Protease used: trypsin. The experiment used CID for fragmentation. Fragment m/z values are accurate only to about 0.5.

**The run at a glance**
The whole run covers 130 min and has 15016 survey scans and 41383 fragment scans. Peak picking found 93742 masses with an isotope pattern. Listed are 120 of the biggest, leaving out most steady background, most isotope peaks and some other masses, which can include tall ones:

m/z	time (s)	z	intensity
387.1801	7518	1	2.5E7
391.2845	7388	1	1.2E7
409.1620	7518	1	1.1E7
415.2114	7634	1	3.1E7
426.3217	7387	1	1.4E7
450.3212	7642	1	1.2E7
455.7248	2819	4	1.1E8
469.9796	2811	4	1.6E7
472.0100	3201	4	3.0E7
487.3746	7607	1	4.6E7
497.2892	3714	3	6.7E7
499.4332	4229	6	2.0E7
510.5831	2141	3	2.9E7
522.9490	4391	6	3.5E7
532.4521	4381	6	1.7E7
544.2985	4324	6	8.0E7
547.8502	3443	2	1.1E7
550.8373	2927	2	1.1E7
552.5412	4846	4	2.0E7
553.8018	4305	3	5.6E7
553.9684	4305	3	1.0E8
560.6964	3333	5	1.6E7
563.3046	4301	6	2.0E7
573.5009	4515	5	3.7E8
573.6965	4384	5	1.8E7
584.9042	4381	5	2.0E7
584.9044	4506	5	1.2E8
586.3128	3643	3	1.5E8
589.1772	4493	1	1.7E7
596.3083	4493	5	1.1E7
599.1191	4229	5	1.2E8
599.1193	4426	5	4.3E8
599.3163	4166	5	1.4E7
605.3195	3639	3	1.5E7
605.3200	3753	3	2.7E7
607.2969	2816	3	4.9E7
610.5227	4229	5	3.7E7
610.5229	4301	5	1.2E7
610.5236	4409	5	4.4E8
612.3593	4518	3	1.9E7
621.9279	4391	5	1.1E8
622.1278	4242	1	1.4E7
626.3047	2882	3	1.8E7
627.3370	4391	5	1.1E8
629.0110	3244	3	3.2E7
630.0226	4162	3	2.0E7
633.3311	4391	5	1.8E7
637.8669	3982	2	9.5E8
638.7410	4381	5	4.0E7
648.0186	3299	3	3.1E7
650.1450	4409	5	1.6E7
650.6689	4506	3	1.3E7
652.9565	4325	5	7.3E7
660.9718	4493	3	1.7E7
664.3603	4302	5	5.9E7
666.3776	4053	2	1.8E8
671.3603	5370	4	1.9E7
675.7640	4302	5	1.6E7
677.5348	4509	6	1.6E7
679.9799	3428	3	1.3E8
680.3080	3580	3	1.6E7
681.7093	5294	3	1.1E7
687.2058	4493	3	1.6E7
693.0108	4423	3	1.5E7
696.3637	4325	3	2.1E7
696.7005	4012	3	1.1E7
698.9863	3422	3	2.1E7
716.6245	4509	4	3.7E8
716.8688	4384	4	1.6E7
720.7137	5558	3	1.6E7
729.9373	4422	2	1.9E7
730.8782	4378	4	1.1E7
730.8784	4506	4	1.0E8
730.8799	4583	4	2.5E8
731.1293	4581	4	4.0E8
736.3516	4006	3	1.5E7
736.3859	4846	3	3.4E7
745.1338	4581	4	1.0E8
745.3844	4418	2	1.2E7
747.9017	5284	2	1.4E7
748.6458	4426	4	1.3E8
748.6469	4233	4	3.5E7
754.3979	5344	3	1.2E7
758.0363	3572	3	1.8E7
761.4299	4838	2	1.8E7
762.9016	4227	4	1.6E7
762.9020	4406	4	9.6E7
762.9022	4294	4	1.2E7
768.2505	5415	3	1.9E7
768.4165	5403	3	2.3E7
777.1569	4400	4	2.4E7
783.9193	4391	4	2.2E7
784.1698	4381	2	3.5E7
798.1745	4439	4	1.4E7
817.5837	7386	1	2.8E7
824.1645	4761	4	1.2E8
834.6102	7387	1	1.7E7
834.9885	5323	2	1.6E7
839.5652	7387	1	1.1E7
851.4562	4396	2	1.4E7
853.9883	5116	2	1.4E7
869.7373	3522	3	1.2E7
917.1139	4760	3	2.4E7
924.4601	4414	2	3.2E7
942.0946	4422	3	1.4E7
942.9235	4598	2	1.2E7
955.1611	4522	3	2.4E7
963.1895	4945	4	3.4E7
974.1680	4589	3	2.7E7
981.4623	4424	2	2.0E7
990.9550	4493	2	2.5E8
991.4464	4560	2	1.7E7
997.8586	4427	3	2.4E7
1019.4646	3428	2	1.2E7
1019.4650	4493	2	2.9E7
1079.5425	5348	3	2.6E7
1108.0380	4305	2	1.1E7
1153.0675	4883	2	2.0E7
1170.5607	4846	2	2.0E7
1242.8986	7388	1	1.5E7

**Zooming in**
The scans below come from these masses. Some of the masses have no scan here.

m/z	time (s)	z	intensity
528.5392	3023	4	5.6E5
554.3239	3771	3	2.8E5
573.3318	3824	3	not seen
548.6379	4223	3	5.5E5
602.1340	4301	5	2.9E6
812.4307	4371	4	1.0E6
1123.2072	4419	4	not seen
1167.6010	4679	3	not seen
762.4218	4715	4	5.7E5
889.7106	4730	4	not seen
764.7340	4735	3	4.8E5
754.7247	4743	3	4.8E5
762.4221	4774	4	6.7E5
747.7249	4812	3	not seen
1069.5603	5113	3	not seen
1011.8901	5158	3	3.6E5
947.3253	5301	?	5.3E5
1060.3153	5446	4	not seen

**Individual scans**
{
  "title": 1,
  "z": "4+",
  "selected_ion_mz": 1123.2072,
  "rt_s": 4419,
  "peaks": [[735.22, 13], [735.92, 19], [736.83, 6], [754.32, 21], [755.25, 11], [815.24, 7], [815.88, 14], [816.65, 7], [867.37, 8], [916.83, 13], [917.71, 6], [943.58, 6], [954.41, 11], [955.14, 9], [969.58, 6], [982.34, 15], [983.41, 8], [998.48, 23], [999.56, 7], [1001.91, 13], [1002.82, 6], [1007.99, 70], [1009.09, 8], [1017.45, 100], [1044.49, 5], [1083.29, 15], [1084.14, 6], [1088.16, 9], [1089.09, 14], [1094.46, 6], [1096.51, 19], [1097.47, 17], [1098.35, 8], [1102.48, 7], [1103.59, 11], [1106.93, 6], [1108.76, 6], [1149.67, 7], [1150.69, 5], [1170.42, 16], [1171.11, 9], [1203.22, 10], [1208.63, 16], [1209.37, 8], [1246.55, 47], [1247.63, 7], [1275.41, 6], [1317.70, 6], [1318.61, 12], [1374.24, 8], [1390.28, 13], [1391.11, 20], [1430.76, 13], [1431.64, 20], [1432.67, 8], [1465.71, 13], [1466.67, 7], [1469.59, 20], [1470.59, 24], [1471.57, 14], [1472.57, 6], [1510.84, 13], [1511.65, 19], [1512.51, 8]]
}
Matches:
#1 DSDGDGRGDAC(+57.02)KDDFDHDNVPDIDDIC(+57.02)PENFDISETDFR as its M+1 isotope (35%)
Explained peaks:
- y(6), 754.32
- y(6) M+1, 755.25
- y(7), 867.37
- y(8), 982.34
- y(8) M+1, 983.41
- b(20)++, 1096.51
- y(19)++, 1149.67
- b(25)++, 1374.24
- b(26)++ or y(24)-H2O++, 1430.76
- y(12), 1469.59
- b(27)++, 1510.84

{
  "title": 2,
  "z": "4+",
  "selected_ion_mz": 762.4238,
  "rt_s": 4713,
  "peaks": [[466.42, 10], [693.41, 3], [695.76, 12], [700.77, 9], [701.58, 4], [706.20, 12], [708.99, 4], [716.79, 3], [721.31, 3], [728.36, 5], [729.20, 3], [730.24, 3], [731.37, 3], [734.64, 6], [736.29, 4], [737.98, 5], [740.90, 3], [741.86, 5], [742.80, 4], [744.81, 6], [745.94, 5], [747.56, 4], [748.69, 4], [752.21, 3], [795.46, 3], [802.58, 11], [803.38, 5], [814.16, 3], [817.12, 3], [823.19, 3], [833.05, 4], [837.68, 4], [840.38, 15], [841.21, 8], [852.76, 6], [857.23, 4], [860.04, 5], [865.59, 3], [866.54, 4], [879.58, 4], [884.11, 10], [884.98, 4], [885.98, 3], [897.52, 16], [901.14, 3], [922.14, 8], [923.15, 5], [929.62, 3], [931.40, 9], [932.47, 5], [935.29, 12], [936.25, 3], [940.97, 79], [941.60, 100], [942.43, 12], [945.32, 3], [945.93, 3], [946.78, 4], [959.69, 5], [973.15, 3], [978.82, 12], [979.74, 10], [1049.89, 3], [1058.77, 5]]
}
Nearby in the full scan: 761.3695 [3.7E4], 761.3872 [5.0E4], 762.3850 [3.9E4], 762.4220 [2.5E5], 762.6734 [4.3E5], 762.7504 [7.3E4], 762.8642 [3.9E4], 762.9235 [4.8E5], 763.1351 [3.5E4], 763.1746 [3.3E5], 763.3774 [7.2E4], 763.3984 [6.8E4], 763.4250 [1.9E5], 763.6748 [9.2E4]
Matches:
#1 LLGNMIVIVLGH(+57.02)HLGKDFTPAAQAAFQK (20%)
#2 LLGNMIVIVLGHH(+57.02)LGKDFTPAAQAAFQK (10%)
The site of the modification is ambiguous.
Explained peaks for the leading candidate:
- y(9)++, 466.42
- b(19)+++, 706.20
- y(22)+++, 802.58
- y(23)+++, 840.38
- y(24)+++, 884.11
- y(9), 931.40
- y(9) M+1, 932.47
- y(26)+++, 940.97
- y(27)+++, 978.82

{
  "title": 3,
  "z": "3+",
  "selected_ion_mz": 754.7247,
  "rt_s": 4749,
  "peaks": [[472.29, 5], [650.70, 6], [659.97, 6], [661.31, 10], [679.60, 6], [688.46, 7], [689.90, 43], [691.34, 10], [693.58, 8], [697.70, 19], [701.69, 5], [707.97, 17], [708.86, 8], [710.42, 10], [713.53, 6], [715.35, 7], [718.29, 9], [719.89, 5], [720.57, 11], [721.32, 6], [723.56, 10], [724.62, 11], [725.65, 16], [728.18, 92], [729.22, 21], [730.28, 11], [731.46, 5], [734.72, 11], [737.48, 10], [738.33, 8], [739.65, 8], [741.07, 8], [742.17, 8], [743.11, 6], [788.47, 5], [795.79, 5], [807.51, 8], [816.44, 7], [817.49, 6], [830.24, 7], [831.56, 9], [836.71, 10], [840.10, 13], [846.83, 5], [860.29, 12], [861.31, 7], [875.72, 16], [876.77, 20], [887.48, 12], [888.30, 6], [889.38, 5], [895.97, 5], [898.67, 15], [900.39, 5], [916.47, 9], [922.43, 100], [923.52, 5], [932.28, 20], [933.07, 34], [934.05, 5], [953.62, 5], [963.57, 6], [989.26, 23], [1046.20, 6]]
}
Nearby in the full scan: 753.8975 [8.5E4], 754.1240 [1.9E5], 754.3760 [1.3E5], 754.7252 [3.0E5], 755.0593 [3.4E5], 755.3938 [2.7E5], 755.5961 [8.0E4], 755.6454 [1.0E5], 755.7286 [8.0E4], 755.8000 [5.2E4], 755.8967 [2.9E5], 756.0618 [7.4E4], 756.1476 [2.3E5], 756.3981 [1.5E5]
Matches:
#1 TALINADELPTDVASGEALLAR plus a sodium ion in place of a proton (+21.982 Da), site not determined (40%)
Explained peaks:
- y(4), 472.29
- y(8), 816.44
- y(16)++, 840.10
- b(17)++, 860.29
- y(17)++, 875.72
- y(9), 887.48
- y(9) M+1, 888.30
- b(9), 963.57
- y(19)++, 989.26

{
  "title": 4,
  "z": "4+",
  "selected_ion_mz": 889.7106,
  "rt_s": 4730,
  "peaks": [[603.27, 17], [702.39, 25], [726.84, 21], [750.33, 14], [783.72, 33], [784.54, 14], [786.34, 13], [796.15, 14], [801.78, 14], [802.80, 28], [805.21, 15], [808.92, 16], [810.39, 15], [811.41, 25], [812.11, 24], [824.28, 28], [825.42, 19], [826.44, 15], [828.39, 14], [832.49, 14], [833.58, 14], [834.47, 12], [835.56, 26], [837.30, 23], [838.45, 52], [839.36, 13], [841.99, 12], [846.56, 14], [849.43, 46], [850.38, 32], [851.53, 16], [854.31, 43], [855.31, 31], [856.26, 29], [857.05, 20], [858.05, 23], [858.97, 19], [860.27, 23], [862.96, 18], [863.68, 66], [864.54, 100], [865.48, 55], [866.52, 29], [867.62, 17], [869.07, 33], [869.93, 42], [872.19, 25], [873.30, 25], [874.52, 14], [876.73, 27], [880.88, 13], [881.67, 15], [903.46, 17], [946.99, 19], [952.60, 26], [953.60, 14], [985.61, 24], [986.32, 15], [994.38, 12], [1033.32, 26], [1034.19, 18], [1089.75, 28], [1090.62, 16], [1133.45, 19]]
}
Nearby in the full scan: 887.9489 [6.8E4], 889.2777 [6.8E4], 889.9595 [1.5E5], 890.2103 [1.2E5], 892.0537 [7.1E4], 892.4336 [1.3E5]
Matches:
#1 SFQH(+57.02)LLQTLNRPDSELQLSTGNGLFVNNDLK (15%)
#2 (+57.02)-SFQHLLQTLNRPDSELQLSTGNGLFVNNDLK (15%)
#3 SFQHLLQTLNRPD(+57.02)SELQLSTGNGLFVNNDLK (5%)
The site of the modification is ambiguous.
Explained peaks for the leading candidate:
- y(5), 603.27
- y(6), 702.39
- y(15)++, 810.39
- y(7), 849.43
- y(7) M+1, 850.38
- b(18)++, 1089.75
- y(10) or b(19)++, 1133.45

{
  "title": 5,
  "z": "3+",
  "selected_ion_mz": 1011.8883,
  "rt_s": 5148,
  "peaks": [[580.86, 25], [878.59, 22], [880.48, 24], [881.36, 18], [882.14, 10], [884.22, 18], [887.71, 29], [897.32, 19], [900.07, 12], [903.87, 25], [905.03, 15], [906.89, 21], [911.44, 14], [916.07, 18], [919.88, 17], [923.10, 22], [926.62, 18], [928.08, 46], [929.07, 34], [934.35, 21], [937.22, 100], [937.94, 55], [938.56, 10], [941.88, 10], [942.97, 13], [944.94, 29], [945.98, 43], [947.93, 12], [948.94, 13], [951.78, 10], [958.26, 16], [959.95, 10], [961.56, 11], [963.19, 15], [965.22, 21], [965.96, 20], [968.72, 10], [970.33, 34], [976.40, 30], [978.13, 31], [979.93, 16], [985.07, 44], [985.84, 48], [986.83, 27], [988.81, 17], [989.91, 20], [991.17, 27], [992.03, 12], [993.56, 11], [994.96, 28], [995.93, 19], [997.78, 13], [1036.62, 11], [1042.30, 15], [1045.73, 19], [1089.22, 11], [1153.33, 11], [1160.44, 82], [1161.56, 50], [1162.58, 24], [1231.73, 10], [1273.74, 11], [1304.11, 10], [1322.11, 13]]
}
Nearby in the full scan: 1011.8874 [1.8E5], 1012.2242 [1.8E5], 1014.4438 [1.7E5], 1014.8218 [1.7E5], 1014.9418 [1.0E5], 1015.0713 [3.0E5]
Matches:
#1 NEVDLVVHSLKDVPTILPPGFTIGAIC(+57.02)K as its M+1 isotope (70%)
Explained peaks:
- b(16)++, 880.48
- y(17)++, 900.07
- b(17)-H2O++, 928.08
- b(17)++, 937.22
- b(18)++, 985.84
- b(9), 993.56
- y(11), 1160.44
- y(11) M+1, 1161.56
- y(23)++, 1231.73
- y(12), 1273.74

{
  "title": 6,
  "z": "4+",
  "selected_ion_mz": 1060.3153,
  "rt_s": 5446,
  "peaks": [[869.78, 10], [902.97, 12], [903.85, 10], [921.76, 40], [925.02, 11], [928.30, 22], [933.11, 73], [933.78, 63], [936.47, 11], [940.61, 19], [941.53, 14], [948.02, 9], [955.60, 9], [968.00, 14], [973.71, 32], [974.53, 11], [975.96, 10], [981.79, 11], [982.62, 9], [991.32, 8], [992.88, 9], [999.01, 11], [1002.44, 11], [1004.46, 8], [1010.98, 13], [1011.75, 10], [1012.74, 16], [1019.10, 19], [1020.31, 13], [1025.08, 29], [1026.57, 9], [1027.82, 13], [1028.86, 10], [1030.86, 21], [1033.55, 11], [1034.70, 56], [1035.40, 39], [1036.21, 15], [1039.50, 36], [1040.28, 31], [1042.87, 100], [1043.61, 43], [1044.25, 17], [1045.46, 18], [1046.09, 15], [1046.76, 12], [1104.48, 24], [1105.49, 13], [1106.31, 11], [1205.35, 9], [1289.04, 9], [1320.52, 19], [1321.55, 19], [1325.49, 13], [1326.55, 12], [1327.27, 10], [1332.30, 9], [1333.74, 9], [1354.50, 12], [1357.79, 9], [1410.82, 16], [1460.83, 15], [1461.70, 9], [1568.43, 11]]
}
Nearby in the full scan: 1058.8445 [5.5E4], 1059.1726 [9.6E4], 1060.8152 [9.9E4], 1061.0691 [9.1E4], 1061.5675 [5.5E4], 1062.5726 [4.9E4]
Matches:
#1 ARQLTVQMMQNPQILAALQERLDGLVDTPTGYIESLPK (90%)
Explained peaks:
- b(8), 928.30
- b(17)++, 948.02
- b(26)+++, 973.71
- b(18)++, 1004.46
- y(10), 1104.48
- y(10) M+1, 1105.49
- y(11), 1205.35
- y(12), 1320.52
- y(12) M+1, 1321.55

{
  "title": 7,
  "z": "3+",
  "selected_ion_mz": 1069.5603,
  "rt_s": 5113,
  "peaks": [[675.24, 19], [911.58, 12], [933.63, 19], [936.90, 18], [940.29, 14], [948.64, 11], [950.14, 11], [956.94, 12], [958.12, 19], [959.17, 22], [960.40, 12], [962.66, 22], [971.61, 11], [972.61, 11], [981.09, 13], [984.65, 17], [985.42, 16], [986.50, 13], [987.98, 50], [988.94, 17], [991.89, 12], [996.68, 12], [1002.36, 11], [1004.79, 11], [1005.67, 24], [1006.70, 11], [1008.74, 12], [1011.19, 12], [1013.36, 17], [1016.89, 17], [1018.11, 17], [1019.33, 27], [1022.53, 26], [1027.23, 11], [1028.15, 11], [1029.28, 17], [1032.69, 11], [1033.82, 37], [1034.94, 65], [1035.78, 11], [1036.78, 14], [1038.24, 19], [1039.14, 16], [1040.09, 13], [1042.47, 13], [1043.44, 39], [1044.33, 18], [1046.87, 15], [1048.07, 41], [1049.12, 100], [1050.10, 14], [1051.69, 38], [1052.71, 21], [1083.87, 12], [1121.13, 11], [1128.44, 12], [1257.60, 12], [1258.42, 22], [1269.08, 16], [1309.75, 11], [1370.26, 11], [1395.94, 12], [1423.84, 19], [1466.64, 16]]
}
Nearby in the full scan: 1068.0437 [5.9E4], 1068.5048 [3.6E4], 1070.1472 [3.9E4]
Matches:
#1 (+57.02)-LVAEVSLKNPLSDPLYDC(+57.02)IFTVEGAGLTK (30%)
Explained peaks:
- y(7), 675.24
- y(17)++, 950.14
- y(10), 1022.53
- b(18)++, 1036.78
- b(13) or b(26)++, 1423.84

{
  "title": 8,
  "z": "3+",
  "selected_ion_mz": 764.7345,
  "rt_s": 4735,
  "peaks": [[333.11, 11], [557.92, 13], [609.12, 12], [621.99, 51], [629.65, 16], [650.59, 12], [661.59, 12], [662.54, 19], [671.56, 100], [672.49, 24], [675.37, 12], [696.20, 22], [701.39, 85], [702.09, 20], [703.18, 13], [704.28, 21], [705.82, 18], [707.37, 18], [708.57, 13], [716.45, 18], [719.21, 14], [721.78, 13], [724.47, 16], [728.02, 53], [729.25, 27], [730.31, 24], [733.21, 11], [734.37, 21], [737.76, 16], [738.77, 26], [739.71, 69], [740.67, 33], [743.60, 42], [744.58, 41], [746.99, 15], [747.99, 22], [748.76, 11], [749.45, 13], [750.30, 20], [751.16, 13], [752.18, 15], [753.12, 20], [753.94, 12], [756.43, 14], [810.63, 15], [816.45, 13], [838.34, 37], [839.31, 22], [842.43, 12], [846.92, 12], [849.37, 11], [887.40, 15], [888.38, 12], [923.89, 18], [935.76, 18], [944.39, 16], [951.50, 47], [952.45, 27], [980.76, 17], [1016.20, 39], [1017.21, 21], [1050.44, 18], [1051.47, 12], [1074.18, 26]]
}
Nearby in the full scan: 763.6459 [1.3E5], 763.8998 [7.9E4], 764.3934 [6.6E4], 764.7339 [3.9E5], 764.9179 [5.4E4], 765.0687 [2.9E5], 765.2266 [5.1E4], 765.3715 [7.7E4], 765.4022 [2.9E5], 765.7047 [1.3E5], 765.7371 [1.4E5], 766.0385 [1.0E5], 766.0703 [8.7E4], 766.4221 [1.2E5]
Matches: unassigned

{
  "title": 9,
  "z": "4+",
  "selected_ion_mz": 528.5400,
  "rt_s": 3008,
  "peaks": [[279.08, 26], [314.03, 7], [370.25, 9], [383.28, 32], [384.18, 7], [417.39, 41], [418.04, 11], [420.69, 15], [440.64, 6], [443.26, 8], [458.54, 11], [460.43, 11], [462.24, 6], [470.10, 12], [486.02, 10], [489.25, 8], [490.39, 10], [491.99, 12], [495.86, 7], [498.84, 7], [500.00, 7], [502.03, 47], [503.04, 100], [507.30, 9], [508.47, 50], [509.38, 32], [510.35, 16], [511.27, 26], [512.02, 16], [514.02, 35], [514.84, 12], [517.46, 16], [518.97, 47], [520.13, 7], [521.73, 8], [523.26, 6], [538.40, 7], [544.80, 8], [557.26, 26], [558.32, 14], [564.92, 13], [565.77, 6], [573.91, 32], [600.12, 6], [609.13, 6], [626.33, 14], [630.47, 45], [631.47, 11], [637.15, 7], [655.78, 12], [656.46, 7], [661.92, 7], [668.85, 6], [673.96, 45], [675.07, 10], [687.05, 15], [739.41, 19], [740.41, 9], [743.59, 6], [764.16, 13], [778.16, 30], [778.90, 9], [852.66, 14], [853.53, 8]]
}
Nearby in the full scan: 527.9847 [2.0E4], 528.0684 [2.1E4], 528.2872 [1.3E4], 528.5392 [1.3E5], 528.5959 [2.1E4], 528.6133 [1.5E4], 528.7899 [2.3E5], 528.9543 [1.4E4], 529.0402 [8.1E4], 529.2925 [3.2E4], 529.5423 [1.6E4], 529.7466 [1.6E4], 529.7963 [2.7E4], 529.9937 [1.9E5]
Matches:
#1 (+57.02)-VRLAELLLEHDAHPNAAGK (45%)
#2 VRLAE(+57.02)LLLEHDAHPNAAGK (10%)
The site of the modification is ambiguous.
Explained peaks for the leading candidate:
- b(6)++, 370.25
- y(8)++ or y(11)+++, 383.28
- y(12)+++, 420.69
- y(9)++, 440.64
- y(13)+++, 458.54
- b(13)+++, 518.97
- y(6), 557.26
- y(11)++, 573.91
- b(5), 626.33
- y(12)++, 630.47
- b(11)++, 673.96
- y(13)++, 687.05
- b(6), 739.41
- b(6) M+1, 740.41
- y(14)++, 743.59
- b(13)++, 778.16
- b(7), 852.66
- b(7) M+1, 853.53

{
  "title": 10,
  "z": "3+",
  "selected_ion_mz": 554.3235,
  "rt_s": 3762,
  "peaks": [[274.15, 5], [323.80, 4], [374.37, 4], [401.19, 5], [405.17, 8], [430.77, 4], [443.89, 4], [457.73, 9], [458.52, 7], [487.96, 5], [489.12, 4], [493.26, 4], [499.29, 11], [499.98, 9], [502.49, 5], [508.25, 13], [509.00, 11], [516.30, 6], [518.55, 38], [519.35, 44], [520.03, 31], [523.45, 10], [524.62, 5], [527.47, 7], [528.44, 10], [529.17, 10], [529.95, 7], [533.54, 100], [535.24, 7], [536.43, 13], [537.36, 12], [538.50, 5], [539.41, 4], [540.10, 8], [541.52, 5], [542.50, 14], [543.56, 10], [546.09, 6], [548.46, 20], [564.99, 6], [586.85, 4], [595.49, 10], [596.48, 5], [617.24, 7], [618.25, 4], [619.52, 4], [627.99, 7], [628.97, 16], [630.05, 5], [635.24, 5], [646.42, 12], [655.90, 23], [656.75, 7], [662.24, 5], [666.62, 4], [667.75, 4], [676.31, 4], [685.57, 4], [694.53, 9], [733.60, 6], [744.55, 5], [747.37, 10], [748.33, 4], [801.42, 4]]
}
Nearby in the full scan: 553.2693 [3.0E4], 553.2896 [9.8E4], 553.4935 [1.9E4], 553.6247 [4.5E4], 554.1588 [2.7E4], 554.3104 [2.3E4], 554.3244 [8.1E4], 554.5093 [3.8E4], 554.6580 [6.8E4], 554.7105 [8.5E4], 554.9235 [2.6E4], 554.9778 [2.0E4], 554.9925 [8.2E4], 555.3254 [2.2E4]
Matches:
#1 ISRLPAYLTIQMVR (99%)
Explained peaks:
- y(2), 274.15
- y(3), 405.17
- b(8)++, 457.73
- b(9)-H2O++, 499.29
- b(9)++, 508.25
- y(4), 533.54
- b(11)++, 628.97
- y(5), 646.42
- b(12)++, 694.53
- y(6), 747.37
- y(6) M+1, 748.33
- b(7), 801.42

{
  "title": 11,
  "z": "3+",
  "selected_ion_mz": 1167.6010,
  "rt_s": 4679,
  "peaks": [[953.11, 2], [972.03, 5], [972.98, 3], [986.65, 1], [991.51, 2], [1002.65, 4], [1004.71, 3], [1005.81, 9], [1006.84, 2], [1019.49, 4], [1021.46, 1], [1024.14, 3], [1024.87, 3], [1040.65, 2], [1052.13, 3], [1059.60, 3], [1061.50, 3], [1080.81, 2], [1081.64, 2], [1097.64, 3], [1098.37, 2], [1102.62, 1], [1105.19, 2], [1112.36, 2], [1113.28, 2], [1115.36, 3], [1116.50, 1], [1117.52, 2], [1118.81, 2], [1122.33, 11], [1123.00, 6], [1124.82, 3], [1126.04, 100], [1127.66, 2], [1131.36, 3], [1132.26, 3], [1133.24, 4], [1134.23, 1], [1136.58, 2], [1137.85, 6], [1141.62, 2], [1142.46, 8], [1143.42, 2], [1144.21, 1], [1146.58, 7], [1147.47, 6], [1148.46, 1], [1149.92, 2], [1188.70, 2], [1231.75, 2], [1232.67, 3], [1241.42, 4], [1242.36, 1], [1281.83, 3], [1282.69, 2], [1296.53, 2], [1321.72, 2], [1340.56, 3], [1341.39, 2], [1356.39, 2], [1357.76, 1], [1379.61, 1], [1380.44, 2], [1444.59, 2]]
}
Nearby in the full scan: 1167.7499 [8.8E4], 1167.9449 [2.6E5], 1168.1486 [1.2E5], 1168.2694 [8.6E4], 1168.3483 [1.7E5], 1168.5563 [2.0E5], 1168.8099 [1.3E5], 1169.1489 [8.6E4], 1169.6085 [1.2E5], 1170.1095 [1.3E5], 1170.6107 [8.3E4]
Matches:
#1 SFQHLLQTLNRPDSELQLSTGN(+0.98)GLFVNNDLK as its M+1 isotope (25%)
Explained peaks:
- y(9), 1019.49

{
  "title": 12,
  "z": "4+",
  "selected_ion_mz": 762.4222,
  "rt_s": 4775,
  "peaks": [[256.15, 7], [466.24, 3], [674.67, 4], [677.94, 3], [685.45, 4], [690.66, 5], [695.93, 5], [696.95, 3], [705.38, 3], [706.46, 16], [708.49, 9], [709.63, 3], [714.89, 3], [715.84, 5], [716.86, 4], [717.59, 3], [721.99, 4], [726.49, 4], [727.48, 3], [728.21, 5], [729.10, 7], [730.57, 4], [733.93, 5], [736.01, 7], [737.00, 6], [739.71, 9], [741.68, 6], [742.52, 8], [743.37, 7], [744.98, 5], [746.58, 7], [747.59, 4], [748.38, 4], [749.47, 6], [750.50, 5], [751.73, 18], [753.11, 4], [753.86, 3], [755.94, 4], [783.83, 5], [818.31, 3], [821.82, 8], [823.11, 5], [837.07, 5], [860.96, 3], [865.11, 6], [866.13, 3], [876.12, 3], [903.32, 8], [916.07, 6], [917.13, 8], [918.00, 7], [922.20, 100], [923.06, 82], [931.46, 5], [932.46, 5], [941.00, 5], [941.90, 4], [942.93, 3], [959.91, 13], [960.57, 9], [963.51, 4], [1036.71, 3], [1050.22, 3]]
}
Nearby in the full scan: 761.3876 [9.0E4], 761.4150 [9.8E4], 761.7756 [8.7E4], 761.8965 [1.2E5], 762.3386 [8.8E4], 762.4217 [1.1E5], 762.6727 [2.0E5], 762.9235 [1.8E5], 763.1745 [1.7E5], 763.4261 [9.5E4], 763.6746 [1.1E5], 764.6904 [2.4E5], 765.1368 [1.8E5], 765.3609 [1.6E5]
Matches: not identified

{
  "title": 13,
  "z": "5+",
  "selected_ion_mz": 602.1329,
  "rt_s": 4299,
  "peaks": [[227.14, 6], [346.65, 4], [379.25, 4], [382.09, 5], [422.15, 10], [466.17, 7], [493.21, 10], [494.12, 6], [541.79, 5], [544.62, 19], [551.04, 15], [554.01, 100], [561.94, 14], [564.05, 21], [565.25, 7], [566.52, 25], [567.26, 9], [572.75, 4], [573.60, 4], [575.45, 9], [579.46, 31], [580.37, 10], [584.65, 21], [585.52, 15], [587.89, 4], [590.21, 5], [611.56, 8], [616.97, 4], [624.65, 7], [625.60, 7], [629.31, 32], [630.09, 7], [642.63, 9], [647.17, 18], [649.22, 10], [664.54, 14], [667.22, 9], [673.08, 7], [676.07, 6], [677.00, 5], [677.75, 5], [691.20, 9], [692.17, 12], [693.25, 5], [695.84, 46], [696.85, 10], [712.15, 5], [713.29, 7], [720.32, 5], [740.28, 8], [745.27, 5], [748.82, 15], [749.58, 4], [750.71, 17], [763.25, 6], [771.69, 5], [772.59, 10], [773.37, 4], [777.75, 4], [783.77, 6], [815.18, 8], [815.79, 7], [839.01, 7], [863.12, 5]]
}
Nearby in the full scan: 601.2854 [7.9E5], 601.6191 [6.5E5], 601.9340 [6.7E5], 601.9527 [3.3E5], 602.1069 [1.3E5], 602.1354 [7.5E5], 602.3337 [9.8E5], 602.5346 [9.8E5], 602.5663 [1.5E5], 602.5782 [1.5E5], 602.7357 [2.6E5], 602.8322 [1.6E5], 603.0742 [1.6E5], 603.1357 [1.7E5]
Matches:
#1 LLGNM(+15.99)IVIVLGHHLGKDFTPAAQAAFQK as its M+1 isotope (30%)
Explained peaks:
- b(2), 227.14
- y(3), 422.15
- y(4), 493.21
- y(5), 564.05
- y(6), 692.17
- y(6) M+1, 693.25
- y(14)++ or b(7)-NH3, 740.28
- y(7), 763.25

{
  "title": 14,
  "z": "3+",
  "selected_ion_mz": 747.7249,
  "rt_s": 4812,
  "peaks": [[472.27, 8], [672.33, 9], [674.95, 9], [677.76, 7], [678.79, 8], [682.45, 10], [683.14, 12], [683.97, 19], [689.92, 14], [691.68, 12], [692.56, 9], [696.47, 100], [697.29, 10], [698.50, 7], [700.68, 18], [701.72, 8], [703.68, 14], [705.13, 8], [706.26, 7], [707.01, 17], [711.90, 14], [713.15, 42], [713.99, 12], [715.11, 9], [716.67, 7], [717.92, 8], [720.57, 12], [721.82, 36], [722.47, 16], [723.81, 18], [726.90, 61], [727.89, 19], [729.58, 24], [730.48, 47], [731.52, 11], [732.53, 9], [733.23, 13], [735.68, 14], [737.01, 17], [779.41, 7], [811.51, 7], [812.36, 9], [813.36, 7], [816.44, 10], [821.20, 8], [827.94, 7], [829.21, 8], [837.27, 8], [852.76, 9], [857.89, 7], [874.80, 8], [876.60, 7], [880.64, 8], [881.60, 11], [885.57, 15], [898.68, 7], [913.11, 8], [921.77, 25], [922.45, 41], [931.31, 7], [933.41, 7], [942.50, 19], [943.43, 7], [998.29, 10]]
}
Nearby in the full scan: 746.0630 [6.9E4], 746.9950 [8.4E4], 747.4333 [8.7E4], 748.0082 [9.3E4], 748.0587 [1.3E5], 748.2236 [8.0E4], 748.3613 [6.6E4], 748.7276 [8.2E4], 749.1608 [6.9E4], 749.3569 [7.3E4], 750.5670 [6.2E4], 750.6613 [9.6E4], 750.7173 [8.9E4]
Matches:
#1 TALIN(+0.98)ADELPTDVASGEALLAR (80%)
Explained peaks:
- b(7)-H2O, 682.45
- y(14)++, 707.01
- b(14)++, 713.15
- y(7), 729.58
- b(8)-H2O, 811.51
- y(8), 816.44
- y(16)++, 829.21
- b(18)++, 885.57
- y(18)++, 922.45
- b(9), 942.50
- b(9) M+1, 943.43

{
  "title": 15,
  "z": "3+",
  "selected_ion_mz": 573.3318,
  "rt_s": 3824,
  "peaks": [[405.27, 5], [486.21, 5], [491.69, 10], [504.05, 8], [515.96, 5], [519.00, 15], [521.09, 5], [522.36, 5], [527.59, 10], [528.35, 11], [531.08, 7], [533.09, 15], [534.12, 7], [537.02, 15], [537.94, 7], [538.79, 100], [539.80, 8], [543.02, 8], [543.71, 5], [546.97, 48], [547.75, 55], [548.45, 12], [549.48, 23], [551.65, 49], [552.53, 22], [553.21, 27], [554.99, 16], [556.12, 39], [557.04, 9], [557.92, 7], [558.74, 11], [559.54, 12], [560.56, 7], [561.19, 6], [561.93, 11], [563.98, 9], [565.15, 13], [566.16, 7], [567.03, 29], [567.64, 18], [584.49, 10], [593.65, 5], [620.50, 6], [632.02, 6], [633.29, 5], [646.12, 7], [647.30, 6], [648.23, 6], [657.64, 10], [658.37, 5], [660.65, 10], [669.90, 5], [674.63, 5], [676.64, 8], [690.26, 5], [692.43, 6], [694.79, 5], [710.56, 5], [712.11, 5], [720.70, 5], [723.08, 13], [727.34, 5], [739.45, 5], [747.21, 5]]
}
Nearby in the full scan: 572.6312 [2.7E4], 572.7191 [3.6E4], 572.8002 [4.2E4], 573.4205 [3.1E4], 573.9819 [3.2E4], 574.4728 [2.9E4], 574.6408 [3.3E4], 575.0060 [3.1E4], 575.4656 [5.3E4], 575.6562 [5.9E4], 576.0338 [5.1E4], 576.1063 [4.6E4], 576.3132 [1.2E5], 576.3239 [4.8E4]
Matches: no confident match

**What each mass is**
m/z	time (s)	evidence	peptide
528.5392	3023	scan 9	(+57.02)-VRLAELLLEHDAHPNAAGK (only a guess)
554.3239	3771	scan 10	ISRLPAYLTIQMVR
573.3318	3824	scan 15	unassigned
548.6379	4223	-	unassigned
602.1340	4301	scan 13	LLGNM(+15.99)IVIVLGHHLGKDFTPAAQAAFQK as its M+1 isotope (only a guess)
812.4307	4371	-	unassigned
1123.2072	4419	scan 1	DSDGDGRGDAC(+57.02)KDDFDHDNVPDIDDIC(+57.02)PENFDISETDFR as its M+1 isotope (only a guess)
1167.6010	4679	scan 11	SFQHLLQTLNRPDSELQLSTGN(+0.98)GLFVNNDLK as its M+1 isotope (only a guess)
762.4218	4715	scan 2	LLGNMIVIVLGH(+57.02)HLGKDFTPAAQAAFQK (only a guess)
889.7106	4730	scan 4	SFQH(+57.02)LLQTLNRPDSELQLSTGNGLFVNNDLK (only a guess)
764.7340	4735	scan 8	unassigned
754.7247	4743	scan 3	TALINADELPTDVASGEALLAR + a sodium ion in place of a proton (+21.982 Da) (site open) (only a guess)
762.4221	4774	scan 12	unassigned
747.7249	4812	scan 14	TALIN(+0.98)ADELPTDVASGEALLAR (uncertain)
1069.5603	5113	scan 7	(+57.02)-LVAEVSLKNPLSDPLYDC(+57.02)IFTVEGAGLTK (only a guess)
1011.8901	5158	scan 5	NEVDLVVHSLKDVPTILPPGFTIGAIC(+57.02)K as its M+1 isotope (uncertain)
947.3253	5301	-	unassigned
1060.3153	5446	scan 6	ARQLTVQMMQNPQILAALQERLDGLVDTPTGYIESLPK